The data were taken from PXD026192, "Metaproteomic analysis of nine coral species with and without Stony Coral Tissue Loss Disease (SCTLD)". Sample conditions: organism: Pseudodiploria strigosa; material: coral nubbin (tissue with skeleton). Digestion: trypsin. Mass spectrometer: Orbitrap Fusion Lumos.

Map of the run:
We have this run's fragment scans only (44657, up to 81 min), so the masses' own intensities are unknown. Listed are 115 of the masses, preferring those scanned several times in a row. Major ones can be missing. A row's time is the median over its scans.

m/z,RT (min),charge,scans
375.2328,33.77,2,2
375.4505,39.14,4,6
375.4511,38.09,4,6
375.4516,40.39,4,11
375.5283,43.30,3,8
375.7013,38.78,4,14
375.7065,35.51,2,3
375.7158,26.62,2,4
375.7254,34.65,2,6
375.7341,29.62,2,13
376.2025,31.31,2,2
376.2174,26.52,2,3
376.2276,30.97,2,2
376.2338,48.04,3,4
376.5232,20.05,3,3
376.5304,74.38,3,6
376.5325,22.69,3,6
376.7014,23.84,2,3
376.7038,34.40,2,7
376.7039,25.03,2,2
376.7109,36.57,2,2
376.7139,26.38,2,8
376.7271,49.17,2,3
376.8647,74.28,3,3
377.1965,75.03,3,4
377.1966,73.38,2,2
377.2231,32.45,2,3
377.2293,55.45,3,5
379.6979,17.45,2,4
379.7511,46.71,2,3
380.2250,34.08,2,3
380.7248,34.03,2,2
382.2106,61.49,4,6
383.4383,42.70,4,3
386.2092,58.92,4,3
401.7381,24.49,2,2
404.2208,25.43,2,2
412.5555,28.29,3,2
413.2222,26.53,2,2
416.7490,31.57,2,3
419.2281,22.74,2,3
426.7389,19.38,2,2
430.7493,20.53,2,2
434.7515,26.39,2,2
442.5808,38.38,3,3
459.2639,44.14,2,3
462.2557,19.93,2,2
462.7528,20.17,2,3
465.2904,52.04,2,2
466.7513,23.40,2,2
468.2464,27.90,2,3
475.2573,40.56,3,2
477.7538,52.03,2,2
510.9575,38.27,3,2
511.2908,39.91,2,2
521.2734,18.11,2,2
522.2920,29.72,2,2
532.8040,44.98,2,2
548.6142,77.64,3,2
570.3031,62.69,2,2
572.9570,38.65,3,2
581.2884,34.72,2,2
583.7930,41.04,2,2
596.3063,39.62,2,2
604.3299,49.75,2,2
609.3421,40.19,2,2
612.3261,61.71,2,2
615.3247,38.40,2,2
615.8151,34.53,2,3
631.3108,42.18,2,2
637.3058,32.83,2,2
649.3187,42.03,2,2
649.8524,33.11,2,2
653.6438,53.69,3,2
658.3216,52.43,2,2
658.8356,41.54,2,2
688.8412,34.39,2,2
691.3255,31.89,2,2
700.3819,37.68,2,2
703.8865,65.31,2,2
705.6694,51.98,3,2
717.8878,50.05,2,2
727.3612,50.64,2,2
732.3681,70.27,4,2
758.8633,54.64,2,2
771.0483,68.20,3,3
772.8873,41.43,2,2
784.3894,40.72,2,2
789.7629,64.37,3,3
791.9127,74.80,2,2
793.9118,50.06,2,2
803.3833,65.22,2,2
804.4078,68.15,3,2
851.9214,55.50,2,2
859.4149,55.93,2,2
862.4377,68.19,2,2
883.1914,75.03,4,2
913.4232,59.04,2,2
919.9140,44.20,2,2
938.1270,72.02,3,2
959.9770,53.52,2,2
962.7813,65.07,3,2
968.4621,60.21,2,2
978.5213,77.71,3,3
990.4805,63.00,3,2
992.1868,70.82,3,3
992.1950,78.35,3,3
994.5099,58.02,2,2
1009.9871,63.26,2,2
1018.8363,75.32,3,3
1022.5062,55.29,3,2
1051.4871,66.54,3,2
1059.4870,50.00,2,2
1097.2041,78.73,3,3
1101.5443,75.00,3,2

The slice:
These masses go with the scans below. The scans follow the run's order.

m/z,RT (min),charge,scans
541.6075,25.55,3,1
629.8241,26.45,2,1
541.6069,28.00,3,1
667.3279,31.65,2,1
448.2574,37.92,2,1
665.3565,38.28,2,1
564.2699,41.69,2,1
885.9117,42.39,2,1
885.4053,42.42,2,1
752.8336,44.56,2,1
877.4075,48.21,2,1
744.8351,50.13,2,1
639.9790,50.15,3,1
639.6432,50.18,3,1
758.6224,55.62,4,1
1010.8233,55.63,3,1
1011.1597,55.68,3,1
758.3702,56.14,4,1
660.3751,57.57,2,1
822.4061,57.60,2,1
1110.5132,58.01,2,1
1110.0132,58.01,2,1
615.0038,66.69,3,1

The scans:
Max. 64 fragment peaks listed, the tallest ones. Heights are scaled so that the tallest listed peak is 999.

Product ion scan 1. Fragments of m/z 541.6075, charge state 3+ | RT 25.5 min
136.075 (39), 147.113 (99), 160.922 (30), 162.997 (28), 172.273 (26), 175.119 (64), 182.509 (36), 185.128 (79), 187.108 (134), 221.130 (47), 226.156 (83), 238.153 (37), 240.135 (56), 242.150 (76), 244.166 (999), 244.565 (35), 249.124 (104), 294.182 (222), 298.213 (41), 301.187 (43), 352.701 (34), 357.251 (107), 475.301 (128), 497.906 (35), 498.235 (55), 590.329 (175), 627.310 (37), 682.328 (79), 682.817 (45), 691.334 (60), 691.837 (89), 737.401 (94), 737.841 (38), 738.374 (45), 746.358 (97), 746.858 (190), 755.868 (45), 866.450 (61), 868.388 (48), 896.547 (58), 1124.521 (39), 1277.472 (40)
Annotation: y1 +K = 147.11 | y4 +ATR = 475.30 | y4(2+) = 238.15 | y5 +D = 590.33 | y6 +F = 737.40 | y7 +E = 866.45 | y8(2+) +E = 498.24 | y9 +E = 1124.52 | y11(2+) +EK = 691.33 | b2 +IQ = 242.15 | y11-H2O(2+) = 682.33 | y11-NH3(2+) = 682.82 | y12-H2O(2+) = 746.36 | y12-NH3(2+) = 746.86 | y11(2+)+i = 691.84
Suggested sequence: IQEKEEEFDATRK (confident)

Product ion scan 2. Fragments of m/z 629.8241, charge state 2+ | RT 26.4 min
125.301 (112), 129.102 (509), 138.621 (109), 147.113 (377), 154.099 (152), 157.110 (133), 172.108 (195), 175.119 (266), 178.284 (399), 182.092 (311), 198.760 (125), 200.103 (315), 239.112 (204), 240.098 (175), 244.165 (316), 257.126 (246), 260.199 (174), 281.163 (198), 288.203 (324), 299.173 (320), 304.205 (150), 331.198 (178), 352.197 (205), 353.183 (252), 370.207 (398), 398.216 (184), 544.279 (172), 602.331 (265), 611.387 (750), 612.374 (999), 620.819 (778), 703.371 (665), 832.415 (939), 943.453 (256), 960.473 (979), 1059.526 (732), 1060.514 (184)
Annotation: y1 +R = 175.12 | y2 +L = 288.20 | y5 +ANE = 602.33 | y6 +T = 703.37 | y6(2+) = 352.20 | y7 +E = 832.42 | y8 +Q = 960.47 | y9 +V = 1059.53 | b2 +QA = 200.10 | b3 +V = 299.17 | y1-H2O = 157.11 | y8-NH3 = 943.45 | b2-H2O = 182.09 | b3-H2O = 281.16 | a2 = 172.11 | p-H2O(2+) = 620.82
Suggested sequence: QAVQETANELR (confident)

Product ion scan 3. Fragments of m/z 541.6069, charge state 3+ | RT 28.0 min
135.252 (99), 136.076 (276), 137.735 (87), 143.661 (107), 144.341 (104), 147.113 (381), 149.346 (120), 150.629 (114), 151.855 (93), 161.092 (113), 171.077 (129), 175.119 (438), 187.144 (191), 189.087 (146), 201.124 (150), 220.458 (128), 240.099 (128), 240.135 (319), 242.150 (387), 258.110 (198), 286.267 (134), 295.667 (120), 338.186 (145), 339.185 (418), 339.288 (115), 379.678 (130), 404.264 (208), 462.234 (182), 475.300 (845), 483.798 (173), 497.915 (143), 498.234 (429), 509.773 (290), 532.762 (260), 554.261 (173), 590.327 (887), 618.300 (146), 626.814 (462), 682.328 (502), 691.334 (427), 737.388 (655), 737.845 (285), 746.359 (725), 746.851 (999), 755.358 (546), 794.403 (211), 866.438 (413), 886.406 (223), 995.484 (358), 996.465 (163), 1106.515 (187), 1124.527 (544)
Same precursor as scan 1, but 2 min later. Shared peaks include that scan's b2, y1, y4, y5, y6, y7, y9 and y11(2+).
Annotation: y1 +K = 147.11 | y3 +TR = 404.26 | y4 +A = 475.30 | y5 +D = 590.33 | y5(2+) = 295.67 | y6 +F = 737.39 | y7 +E = 866.44 | y8 +E = 995.48 | y9 +E = 1124.53 | y10(2+) +K = 626.81 | y11(2+) +E = 691.33 | y12(2+) +Q = 755.36 | b2 +IQ = 242.15 | b7 = 886.41 | y9-H2O = 1106.52 | y10-NH3(2+) = 618.30 | y11-H2O(2+) = 682.33 | y12-H2O(2+) = 746.36 | y12-NH3(2+) = 746.85 | internal QE-H2O = 240.10 | internal QE = 258.11
Suggested sequence: IQEKEEEFDATRK (confident)

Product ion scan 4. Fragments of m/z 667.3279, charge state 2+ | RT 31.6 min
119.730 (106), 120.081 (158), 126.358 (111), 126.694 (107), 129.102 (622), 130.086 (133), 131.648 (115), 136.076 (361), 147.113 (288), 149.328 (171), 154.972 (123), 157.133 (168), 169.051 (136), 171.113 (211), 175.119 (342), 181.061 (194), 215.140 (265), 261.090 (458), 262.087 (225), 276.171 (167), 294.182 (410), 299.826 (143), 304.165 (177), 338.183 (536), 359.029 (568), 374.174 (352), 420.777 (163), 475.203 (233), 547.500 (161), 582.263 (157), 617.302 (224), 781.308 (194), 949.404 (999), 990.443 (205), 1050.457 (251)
Annotation: no ion series assigned
Suggested sequence: no peptide assigned

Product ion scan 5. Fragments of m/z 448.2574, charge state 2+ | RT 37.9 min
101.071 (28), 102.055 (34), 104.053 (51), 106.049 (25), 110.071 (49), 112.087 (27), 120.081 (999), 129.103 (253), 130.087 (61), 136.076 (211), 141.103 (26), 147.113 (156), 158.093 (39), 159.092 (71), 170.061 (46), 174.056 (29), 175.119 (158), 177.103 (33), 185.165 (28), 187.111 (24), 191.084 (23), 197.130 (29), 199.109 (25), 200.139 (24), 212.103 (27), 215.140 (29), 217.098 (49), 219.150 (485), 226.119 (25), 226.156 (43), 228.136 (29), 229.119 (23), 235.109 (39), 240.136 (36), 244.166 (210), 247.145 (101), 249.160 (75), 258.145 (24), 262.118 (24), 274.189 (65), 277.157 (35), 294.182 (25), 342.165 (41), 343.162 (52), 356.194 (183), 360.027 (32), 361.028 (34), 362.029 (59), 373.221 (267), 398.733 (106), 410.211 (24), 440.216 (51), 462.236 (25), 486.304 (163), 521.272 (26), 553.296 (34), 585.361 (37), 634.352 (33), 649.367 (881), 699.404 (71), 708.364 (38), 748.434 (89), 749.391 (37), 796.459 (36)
Annotation: y1 +K = 147.11 | y2 +P = 244.17 | y4 +KN = 486.30 | y5 +Y = 649.37 | y6 +V = 748.43 | b2 +FV = 247.15 | b3 +Y = 410.21 | y1-H2O = 129.10 | y1-NH3 = 130.09 | y2-H2O = 226.16 | b4-NH3 = 521.27 | a2 = 219.15 | internal NP = 212.10 | imm(F) = 120.08 | imm(Y) = 136.08
Suggested sequence: FVYKNPK (likely)

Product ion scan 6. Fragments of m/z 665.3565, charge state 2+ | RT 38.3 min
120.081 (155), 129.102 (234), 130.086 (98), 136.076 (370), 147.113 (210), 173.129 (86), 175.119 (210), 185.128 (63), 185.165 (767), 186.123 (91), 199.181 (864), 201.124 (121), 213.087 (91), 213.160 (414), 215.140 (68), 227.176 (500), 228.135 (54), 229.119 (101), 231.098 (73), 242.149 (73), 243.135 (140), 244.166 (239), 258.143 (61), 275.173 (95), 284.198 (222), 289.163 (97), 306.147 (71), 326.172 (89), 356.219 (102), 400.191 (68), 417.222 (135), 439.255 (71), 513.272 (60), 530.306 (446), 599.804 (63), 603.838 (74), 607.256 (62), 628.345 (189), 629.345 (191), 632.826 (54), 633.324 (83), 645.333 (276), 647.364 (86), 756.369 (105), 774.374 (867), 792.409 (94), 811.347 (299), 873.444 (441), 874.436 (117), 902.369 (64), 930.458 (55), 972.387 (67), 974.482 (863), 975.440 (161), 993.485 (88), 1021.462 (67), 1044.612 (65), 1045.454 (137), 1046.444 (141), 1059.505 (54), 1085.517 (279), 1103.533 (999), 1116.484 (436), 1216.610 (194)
Annotation: y1 +R = 175.12 | y2 +N = 289.16 | y3 +Q = 417.22 | y4 +I = 530.31 | y5 +D = 645.33 | y6 +E = 774.37 | y7 +V = 873.44 | y9 +ET = 1103.53 | y10 +L = 1216.61 | b2 +IL = 227.18 | b3 +E = 356.22 | y3-NH3 = 400.19 | y6-H2O = 756.37 | y9-H2O = 1085.52 | y10-H2O(2+) = 599.80 | b4-H2O = 439.26 | a2 = 199.18 | internal TV-CO = 173.13 | internal TV = 201.12 | internal ET-H2O = 213.09 | internal LE-CO = 215.14 | internal VE = 229.12 | internal ET = 231.10 | internal IQ = 242.15 | internal LE = 243.14
Suggested sequence: ILETVEDIQNR (confident)

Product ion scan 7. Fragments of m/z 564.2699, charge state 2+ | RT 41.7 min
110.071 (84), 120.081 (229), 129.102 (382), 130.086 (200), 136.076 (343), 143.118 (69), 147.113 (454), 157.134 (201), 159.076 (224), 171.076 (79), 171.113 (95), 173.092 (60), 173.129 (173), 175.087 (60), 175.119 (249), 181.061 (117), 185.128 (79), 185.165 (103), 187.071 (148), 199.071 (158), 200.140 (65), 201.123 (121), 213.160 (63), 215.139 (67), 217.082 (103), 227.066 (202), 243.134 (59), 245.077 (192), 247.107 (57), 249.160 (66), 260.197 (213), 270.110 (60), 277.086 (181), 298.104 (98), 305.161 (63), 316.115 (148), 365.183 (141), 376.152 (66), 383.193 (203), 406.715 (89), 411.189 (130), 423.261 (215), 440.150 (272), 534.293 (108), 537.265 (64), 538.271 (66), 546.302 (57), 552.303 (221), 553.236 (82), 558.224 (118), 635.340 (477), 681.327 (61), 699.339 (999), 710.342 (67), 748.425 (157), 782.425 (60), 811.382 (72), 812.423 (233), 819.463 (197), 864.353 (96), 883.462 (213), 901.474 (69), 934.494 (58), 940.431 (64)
Annotation: y1 +K = 147.11 | y2 +L = 260.20 | y3 +Y = 423.26 | y4 +E = 552.30 | y5 +M[+15.9949] = 699.34 | y6 +I = 812.42 | y6(2+) = 406.72 | y7 +A = 883.46 | b2 +ED = 245.08 | b3 +A = 316.12 | y1-H2O = 129.10 | y1-NH3 = 130.09 | y4-H2O = 534.29 | y5-CH4SO = 635.34 | y5-H2O = 681.33 | y6-CH4SO = 748.43 | y7-CH4SO = 819.46 | y8-CH4SO = 934.49 | b2-H2O = 227.07 | b3-H2O = 298.10 | b4-H2O = 411.19 | b5-H2O = 558.22 | a2 = 217.08 | internal AI-CO = 157.13 | internal DA-CO = 159.08 | internal AI = 185.13 | internal DA = 187.07 | internal M[+15.9949]E = 277.09 | internal M[+15.9949]EY = 440.15 | internal IM[+15.9949]EY = 553.24 | imm(Y) = 136.08
Suggested sequence: EDAIM[+15.9949]EYLK (possible); or EDAM[+15.9949]IEYLK (unlikely)

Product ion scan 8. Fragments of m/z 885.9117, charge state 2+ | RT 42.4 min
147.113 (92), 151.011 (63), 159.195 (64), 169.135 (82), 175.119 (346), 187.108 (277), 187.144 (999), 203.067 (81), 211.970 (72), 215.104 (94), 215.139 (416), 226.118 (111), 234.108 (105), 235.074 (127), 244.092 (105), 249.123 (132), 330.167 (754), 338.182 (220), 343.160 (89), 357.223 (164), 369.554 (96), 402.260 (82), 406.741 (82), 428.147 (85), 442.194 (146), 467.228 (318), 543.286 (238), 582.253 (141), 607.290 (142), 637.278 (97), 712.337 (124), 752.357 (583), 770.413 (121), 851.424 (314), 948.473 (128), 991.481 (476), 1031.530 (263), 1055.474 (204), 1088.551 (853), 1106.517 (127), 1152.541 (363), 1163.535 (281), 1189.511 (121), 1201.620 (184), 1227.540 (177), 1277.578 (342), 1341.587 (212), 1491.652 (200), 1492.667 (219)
Annotation: y1 +R = 175.12 | y2 +Y = 338.18 | y3 +E = 467.23 | y4 +D = 582.25 | y6 +GL = 752.36 | y7 +V = 851.42 | y9 +GM[+15.9949] = 1055.47 | y11 +GD = 1227.54 | y12 +N = 1341.59 | b2 +TI = 215.14 | b3 +D = 330.17 | b5 +VN = 543.29 | y9-CH4SO = 991.48 | y10-CH4SO = 1106.52 | y11-CH4SO = 1163.54 | y12-CH4SO = 1277.58 | a2 = 187.14 | internal DV-CO = 187.11 | internal DV = 215.10
Suggested sequence: TIDVNGDGM[+15.9949]VGLDEYR isolated at M+1 (confident)

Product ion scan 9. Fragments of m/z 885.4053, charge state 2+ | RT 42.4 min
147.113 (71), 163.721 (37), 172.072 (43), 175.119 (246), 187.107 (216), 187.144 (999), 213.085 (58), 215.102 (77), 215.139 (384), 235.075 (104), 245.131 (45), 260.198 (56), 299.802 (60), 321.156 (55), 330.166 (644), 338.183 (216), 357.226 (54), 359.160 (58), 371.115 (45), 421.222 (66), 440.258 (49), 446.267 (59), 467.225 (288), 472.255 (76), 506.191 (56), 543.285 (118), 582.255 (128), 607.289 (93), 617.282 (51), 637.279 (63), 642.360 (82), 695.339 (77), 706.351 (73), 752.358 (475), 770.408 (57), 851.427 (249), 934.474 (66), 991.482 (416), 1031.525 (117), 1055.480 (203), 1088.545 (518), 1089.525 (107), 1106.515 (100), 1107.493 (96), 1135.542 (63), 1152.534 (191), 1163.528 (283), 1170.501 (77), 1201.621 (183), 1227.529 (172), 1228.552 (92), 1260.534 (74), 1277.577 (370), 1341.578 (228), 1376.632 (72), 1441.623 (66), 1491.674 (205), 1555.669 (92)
Annotation: y1 +R = 175.12 | y2 +Y = 338.18 | y3 +E = 467.23 | y4 +D = 582.26 | y5 +L = 695.34 | y6 +G = 752.36 | y7 +V = 851.43 | y9 +GM[+15.9949] = 1055.48 | y10 +D = 1170.50 | y11 +G = 1227.53 | y12 +N = 1341.58 | y14 +DV = 1555.67 | b2 +TI = 215.14 | b3 +D = 330.17 | b5 +VN = 543.29 | y2-NH3 = 321.16 | y9-CH4SO = 991.48 | y10-CH4SO = 1106.52 | y11-CH4SO = 1163.53 | y12-CH4SO = 1277.58 | y14-CH4SO = 1491.67 | a2 = 187.14 | internal NG = 172.07 | internal DV-CO = 187.11 | internal DV = 215.10
Suggested sequence: TIDVNGDGM[+15.9949]VGLDEYR (confident)

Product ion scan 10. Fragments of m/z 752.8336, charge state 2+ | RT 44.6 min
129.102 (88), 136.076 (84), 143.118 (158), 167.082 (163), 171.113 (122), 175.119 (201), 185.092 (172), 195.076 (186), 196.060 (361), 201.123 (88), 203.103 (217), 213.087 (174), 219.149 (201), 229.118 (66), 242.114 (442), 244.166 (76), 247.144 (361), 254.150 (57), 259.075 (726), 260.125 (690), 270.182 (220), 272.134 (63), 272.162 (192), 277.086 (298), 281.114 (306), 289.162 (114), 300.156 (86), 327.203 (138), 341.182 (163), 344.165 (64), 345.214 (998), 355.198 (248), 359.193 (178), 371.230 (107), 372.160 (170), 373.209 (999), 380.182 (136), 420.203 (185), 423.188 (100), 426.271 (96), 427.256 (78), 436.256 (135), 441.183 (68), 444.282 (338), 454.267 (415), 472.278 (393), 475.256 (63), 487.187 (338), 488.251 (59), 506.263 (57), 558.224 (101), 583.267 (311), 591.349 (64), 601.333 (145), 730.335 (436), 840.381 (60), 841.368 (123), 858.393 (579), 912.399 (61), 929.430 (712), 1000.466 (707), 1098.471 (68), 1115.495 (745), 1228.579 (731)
Annotation: y1 +R = 175.12 | y2 +N = 289.16 | y4 +FM[+15.9949] = 583.27 | y5 +F = 730.34 | y6 +Q = 858.39 | y7 +A = 929.43 | y8 +A = 1000.47 | y9 +D = 1115.50 | y10 +L = 1228.58 | b2 +EM[+15.9949] = 277.09 | y2-NH3 = 272.13 | y6-NH3 = 841.37 | y7-NH3 = 912.40 | y9-NH3 = 1098.47 | b2-CH4SO = 213.09 | b2-H2O = 259.08 | b3-H2O = 372.16 | b4-H2O = 487.19 | b5-H2O = 558.22 | internal LDA = 300.16
Suggested sequence: EM[+15.9949]LDAAQFFM[+15.9949]NR (confident)

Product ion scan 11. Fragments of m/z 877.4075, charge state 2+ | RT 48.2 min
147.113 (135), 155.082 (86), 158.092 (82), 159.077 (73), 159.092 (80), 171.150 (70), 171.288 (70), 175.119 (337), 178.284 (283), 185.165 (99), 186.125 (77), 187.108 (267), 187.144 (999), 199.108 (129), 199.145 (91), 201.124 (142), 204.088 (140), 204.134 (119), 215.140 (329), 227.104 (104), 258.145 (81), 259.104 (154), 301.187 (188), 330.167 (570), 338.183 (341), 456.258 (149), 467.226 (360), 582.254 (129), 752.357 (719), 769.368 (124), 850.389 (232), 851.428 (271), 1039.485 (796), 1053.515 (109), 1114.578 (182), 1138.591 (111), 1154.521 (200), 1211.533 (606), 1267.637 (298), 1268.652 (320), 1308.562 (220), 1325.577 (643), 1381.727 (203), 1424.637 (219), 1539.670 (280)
Compared with scan 9, the neutral mass is about 16.00 Da lighter. The peaks in common include that scan's b2, b3, y1, y2, y3, y4, y6 and y7. Shifted by that mass: that scan's y9 to 1039.49, y10 to 1154.52, y11 to 1211.53, y12 to 1325.58, y14 to 1539.67.
Annotation: y1 +R = 175.12 | y2 +Y = 338.18 | y3 +E = 467.23 | y4 +D = 582.25 | y6 +GL = 752.36 | y7 +V = 851.43 | y9 +GM = 1039.49 | y10 +D = 1154.52 | y11 +G = 1211.53 | y12 +N = 1325.58 | y13 +V = 1424.64 | y14 +D = 1539.67 | b2 +TI = 215.14 | b3 +D = 330.17 | y1-NH3 = 158.09 | y12-NH3 = 1308.56 | a2 = 187.14
Suggested sequence: TIDVNGDGMVGLDEYR (confident)

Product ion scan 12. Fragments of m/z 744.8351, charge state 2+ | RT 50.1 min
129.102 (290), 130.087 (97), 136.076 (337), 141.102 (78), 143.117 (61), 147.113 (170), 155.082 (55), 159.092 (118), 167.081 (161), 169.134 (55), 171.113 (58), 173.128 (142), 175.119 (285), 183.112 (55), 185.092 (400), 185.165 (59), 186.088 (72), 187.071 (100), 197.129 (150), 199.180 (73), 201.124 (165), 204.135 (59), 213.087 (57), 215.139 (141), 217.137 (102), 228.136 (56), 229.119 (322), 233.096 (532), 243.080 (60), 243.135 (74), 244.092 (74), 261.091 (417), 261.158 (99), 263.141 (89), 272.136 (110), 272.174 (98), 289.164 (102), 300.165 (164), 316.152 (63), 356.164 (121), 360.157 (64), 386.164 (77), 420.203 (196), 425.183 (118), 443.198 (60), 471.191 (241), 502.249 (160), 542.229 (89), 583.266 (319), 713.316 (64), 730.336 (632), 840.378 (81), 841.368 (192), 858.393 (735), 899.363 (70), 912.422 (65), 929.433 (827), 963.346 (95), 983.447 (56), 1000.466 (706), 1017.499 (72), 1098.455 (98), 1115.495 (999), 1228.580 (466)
Compared with scan 10, this peptide measures about 16.00 Da lighter. Shared peaks include that scan's y2, y4, y5, y6, y7, y8, y9 and y10. Shifted by that mass: that scan's b2 to 261.09.
Annotation: y1 +R = 175.12 | y2 +N = 289.16 | y4 +FM[+15.9949] = 583.27 | y5 +F = 730.34 | y6 +Q = 858.39 | y7 +A = 929.43 | y8 +A = 1000.47 | y9 +D = 1115.50 | y10 +L = 1228.58 | b2 +EM = 261.09 | y2-NH3 = 272.14 | y6-NH3 = 841.37 | y8-NH3 = 983.45 | b2-H2O = 243.08 | b3-H2O = 356.16 | b4-H2O = 471.19 | b5-H2O = 542.23 | a2 = 233.10 | internal DA = 187.07 | internal LD-CO = 201.12 | internal LD = 229.12 | internal MLD = 360.16
Suggested sequence: EMLDAAQFFM[+15.9949]NR (confident)

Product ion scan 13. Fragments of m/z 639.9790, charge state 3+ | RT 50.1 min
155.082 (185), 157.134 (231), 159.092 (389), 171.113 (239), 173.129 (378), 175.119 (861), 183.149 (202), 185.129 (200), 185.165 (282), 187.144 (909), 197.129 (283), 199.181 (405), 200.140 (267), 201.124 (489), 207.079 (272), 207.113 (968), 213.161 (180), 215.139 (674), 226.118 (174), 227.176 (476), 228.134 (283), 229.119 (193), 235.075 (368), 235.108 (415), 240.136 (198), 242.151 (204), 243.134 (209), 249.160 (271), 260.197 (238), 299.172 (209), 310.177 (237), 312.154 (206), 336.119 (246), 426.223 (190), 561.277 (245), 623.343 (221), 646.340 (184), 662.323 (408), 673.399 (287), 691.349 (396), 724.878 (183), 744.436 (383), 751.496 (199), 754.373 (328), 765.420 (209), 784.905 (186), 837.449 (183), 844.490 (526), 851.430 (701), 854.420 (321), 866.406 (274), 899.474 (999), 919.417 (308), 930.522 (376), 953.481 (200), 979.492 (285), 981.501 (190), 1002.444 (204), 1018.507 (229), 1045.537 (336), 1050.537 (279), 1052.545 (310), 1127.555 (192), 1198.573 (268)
Annotation: y2 +LK = 260.20 | y5 +FES = 623.34 | y6 +M = 754.37 | y7 +P = 851.43 | y7(2+) = 426.22 | y9 +EF = 1127.56 | y10 +A = 1198.57 | b2 +YA = 235.11 | b9 = 919.42 | a2 = 207.11
Suggested sequence: YADGPSKAEFPMFESLK isolated at M+1 (confident)

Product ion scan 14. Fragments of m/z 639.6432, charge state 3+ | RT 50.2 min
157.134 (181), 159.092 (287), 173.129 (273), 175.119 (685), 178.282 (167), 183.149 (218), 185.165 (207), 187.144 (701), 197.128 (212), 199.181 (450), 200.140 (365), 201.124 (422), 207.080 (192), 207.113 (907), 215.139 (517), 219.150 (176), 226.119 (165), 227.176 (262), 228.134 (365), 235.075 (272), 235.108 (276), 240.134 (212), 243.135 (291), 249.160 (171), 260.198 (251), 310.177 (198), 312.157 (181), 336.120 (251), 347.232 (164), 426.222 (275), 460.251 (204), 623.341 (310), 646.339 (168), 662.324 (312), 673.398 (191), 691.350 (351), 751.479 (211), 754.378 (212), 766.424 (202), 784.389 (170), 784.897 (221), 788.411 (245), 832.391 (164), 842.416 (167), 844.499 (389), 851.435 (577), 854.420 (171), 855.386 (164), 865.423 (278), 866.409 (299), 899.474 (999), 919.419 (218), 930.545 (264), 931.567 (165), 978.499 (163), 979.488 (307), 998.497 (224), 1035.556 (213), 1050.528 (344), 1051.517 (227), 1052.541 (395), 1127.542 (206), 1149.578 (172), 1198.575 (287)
Annotation: y2 +LK = 260.20 | y3 +S = 347.23 | y5 +FE = 623.34 | y6 +M = 754.38 | y7 +P = 851.44 | y7(2+) = 426.22 | y8 +F = 998.50 | y9 +E = 1127.54 | y10 +A = 1198.58 | y14(2+) = 784.39 | b2 +YA = 235.11 | b9 = 919.42 | a2 = 207.11 | y14(2+)+i = 784.90
Suggested sequence: YADGPSKAEFPMFESLK (confident)

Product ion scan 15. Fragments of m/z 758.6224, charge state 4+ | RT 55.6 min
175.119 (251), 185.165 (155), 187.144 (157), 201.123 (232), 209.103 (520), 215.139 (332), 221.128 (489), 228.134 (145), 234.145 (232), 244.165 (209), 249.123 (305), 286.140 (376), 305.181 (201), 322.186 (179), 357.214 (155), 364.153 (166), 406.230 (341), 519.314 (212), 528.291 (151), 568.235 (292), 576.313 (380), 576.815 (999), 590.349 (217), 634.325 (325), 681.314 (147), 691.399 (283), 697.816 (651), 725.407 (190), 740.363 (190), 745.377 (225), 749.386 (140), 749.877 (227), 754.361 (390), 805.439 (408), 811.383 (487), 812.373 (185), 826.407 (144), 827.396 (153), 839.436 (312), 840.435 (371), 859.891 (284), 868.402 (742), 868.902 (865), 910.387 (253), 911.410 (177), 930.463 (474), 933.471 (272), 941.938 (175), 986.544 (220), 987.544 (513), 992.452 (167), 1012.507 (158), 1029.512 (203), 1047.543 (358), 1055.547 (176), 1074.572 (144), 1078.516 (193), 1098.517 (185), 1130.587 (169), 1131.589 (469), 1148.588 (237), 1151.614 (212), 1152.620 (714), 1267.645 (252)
Annotation: y2 +SK = 234.15 | y3 +A = 305.18 | y4 +T = 406.23 | y5 +L = 519.31 | y6 +A = 590.35 | y7 +T = 691.40 | y8 +N = 805.44 | y10 +NQ = 1047.54 | y11 +T = 1148.59 | b2 +HA = 209.10 | b5 +ETE = 568.24 | b6 +L = 681.31 | b8 +ND = 910.39 | b12(2+) = 697.82 | b13(2+) +I = 754.36 | b14(2+) +N = 811.38 | b15(2+) +N = 868.40 | b16(2+) +F = 941.94 | b17(2+) +T = 992.45 | y11-H2O = 1130.59 | b15-NH3(2+) = 859.89 | internal ALTA = 357.21 | b15(2+)+i = 868.90 | y11-H2O+i = 1131.59
Suggested sequence: HAETELNDAREQINNFTNQNTALTASK isolated at M+1 (confident)

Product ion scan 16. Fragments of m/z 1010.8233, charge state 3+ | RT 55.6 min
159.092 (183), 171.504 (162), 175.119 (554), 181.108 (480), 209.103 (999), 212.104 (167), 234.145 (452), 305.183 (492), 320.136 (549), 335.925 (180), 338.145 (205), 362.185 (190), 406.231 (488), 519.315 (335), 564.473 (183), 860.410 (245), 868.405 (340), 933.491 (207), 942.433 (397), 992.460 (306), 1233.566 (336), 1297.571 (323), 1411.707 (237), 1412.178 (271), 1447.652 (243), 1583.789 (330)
Annotation: y2 +SK = 234.15 | y3 +A = 305.18 | y4 +T = 406.23 | y5 +L = 519.32 | y9 = 933.49 | b2 +HA = 209.10 | b3 +E = 338.15 | b15(2+) = 868.41 | b17(2+) +FT = 992.46 | b3-H2O = 320.14 | a2 = 181.11
Suggested sequence: HAETELNDAREQINNFTNQNTALTASK (probable)

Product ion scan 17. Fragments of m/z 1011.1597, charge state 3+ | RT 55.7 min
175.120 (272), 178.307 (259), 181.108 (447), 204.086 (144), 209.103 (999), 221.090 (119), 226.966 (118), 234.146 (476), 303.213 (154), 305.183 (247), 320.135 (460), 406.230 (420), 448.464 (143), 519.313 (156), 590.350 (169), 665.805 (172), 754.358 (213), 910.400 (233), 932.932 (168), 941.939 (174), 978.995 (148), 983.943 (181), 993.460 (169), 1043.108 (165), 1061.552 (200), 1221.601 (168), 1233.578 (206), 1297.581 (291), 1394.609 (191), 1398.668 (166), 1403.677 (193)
Annotation: y2 +SK = 234.15 | y3 +A = 305.18 | y4 +T = 406.23 | y5 +L = 519.31 | y6 +A = 590.35 | b2 +HA = 209.10 | b8 = 910.40 | b12 = 1394.61 | b13(2+) +I = 754.36 | b16(2+) +NNF = 941.94 | b3-H2O = 320.14 | b16-H2O(2+) = 932.93 | b17-NH3(2+) = 983.94 | a2 = 181.11
Suggested sequence: HAETELNDAREQINNFTNQNTALTASK isolated at M+1 (probable)

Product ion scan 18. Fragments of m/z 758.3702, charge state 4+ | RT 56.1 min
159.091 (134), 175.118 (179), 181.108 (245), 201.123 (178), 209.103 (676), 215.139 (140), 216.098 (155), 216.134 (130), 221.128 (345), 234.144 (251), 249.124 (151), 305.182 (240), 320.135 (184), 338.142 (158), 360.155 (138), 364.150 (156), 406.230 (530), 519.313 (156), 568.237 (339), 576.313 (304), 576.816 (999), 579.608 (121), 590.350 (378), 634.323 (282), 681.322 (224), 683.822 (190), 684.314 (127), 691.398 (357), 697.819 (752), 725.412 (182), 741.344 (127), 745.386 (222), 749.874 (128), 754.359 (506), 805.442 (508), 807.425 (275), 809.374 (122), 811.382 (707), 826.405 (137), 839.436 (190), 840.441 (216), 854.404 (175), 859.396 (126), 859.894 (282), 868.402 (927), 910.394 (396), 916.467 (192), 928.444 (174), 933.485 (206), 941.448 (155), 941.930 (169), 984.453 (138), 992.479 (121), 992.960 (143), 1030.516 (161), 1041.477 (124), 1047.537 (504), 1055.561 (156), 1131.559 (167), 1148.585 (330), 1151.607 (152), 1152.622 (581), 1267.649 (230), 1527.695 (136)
Same neutral mass as scan 16, at another charge. Shared peaks include that scan's b2, b3, b15(2+), y2, y3, y4 and y5.
Annotation: y2 +SK = 234.14 | y3 +A = 305.18 | y4 +T = 406.23 | y5 +L = 519.31 | y6 +A = 590.35 | y7 +T = 691.40 | y8 +N = 805.44 | y10 +NQ = 1047.54 | y11 +T = 1148.59 | y25(3+) = 941.45 | b2 +HA = 209.10 | b3 +E = 338.14 | b5 +TE = 568.24 | b6 +L = 681.32 | b8 +ND = 910.39 | b12(2+) = 697.82 | b13(2+) +I = 754.36 | b14(2+) +N = 811.38 | b15(2+) +N = 868.40 | b16(2+) +F = 941.93 | y2-H2O = 216.13 | y9-NH3 = 916.47 | y10-NH3 = 1030.52 | y11-NH3 = 1131.56 | b3-H2O = 320.14 | b15-H2O(2+) = 859.40 | b15-NH3(2+) = 859.89 | a2 = 181.11 | internal LT = 215.14 | internal TN = 216.10 | internal FT-CO = 221.13 | internal FT = 249.12
Suggested sequence: HAETELNDAREQINNFTNQNTALTASK (confident)

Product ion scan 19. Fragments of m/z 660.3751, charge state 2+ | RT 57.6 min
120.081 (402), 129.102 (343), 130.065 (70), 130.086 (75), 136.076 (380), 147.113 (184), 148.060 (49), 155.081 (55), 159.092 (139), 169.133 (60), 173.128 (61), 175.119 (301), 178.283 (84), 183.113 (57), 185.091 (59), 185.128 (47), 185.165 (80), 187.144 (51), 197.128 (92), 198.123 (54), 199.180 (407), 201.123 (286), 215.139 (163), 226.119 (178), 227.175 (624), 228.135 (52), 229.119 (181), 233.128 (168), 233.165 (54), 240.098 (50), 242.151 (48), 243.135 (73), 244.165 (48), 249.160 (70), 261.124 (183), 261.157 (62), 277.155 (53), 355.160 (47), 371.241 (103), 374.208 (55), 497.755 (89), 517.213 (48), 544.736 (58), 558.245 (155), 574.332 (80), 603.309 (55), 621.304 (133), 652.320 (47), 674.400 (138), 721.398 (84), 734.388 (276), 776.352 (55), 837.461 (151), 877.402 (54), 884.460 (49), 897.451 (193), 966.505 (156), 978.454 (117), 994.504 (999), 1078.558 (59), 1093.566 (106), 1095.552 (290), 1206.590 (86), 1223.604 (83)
Annotation: y1 +R = 175.12 | y5 = 621.30 | y6 +I = 734.39 | y7 +Y = 897.45 | y8 +P = 994.50 | y8(2+) = 497.76 | y9 +V = 1093.57 | b2 +LL = 227.18 | a2 = 199.18 | internal PYI = 374.21 | imm(Y) = 136.08
Suggested sequence: LLVPYIM[+15.9949]EAVR (confident)

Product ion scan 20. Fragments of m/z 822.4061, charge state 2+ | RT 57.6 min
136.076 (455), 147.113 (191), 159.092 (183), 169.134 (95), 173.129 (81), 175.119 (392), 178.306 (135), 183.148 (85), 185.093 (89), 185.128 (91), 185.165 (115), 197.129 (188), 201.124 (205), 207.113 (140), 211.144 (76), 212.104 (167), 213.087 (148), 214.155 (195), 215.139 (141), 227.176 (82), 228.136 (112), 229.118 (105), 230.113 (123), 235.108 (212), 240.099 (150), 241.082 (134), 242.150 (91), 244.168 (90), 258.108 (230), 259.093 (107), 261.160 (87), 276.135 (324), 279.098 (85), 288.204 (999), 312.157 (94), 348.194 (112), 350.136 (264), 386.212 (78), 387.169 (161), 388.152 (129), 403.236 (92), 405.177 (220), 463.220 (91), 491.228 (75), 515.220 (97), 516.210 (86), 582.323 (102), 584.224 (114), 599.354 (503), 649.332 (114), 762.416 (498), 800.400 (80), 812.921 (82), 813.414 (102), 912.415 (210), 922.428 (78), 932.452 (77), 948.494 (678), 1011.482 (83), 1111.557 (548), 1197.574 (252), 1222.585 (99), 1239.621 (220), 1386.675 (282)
Annotation: y1 +R = 175.12 | y2 +L = 288.20 | y3 +D = 403.24 | y5 +PV = 599.35 | y6 +Y = 762.42 | y7 +W = 948.49 | y8 +Y = 1111.56 | y9 +Q = 1239.62 | y10 +F = 1386.68 | b2 +QE = 258.11 | b3 +F = 405.18 | y5-NH3 = 582.32 | y9-NH3 = 1222.59 | b2-H2O = 240.10 | b2-NH3 = 241.08 | b3-H2O = 387.17 | b3-NH3 = 388.15 | b4-H2O = 515.22 | b4-NH3 = 516.21 | a2 = 230.11 | internal PV-CO = 169.13 | internal PV = 197.13 | internal DL-CO = 201.12 | internal DL = 229.12 | internal FQ = 276.14 | internal PVD = 312.16 | imm(Y) = 136.08 | imm(W) = 159.09
Suggested sequence: QEFQYWYPVDLR (probable)

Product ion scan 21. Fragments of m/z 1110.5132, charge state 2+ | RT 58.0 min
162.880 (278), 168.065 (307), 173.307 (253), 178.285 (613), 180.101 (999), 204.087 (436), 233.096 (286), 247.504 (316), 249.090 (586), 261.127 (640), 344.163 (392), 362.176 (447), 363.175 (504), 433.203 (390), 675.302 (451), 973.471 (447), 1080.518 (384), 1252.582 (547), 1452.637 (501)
Annotation: y4 = 433.20 | y6 +NQ = 675.30 | y9 +NAL = 973.47 | b2 +LM[+15.9949] = 261.13 | b3 +T = 362.18 | b3-H2O = 344.16
Suggested sequence: LM[+15.9949]TMFQSLYDNALNQDGNK isolated at M+1 (probable)

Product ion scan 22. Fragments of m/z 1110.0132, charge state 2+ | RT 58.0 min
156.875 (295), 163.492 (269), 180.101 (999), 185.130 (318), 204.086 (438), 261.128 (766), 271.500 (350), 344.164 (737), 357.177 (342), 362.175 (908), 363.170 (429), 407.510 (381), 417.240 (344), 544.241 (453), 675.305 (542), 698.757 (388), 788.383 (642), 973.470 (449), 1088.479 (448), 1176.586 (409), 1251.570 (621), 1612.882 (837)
Annotation: y6 = 675.31 | y7 +L = 788.38 | y9 +NA = 973.47 | y10 +D = 1088.48 | y11 +Y = 1251.57 | b2 +LM[+15.9949] = 261.13 | b3 +T = 362.18 | y5-NH3 = 544.24 | b3-H2O = 344.16 | internal AL = 185.13
Suggested sequence: LM[+15.9949]TMFQSLYDNALNQDGNK (probable)

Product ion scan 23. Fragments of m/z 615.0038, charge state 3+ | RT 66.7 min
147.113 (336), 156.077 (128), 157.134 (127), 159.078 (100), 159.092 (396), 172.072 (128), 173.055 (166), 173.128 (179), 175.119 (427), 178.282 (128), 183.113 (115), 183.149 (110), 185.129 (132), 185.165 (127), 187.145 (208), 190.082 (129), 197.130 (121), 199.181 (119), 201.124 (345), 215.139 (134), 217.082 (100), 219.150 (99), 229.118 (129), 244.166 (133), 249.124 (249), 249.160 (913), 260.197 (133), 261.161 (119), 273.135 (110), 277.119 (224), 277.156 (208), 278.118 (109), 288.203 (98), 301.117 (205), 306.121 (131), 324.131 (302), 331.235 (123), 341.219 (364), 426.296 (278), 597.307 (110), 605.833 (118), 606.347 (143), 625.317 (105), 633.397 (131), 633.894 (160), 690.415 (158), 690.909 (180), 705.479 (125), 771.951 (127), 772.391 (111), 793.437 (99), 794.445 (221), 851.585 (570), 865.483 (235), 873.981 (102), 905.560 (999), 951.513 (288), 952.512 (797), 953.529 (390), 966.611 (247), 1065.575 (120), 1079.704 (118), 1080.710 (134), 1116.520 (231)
Annotation: y1 +K = 147.11 | y7 = 851.59 | y7(2+) = 426.30 | y8 +D = 966.61 | y9 +L = 1079.70 | y10(2+) +W = 633.40 | y11(2+) +N = 690.42 | y12(2+) +Y = 771.95 | b2 +DG = 173.06 | b3 +Q = 301.12 | imm(W) = 159.09 | y10(2+)+i = 633.89 | y9+i = 1080.71
Suggested sequence: DGQYNWLDPLRPIKK (confident)

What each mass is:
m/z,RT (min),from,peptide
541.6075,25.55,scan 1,IQEKEEEFDATRK
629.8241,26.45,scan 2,QAVQETANELR
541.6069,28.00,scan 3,IQEKEEEFDATRK
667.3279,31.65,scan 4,not assigned
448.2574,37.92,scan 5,FVYKNPK (uncertain)
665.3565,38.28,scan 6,ILETVEDIQNR
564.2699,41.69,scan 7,EDAIM[+15.9949]EYLK (only a guess)
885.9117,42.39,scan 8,TIDVNGDGM[+15.9949]VGLDEYR isolated at M+1
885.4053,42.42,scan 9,TIDVNGDGM[+15.9949]VGLDEYR
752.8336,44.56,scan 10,EM[+15.9949]LDAAQFFM[+15.9949]NR
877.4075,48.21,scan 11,TIDVNGDGMVGLDEYR
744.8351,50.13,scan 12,EMLDAAQFFM[+15.9949]NR
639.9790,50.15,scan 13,YADGPSKAEFPMFESLK isolated at M+1
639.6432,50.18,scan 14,YADGPSKAEFPMFESLK
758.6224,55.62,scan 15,HAETELNDAREQINNFTNQNTALTASK isolated at M+1
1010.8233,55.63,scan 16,HAETELNDAREQINNFTNQNTALTASK
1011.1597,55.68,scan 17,HAETELNDAREQINNFTNQNTALTASK isolated at M+1
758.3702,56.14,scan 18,HAETELNDAREQINNFTNQNTALTASK
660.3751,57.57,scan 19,LLVPYIM[+15.9949]EAVR
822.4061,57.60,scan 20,QEFQYWYPVDLR
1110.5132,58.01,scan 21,LM[+15.9949]TMFQSLYDNALNQDGNK isolated at M+1
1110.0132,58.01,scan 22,LM[+15.9949]TMFQSLYDNALNQDGNK
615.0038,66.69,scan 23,DGQYNWLDPLRPIKK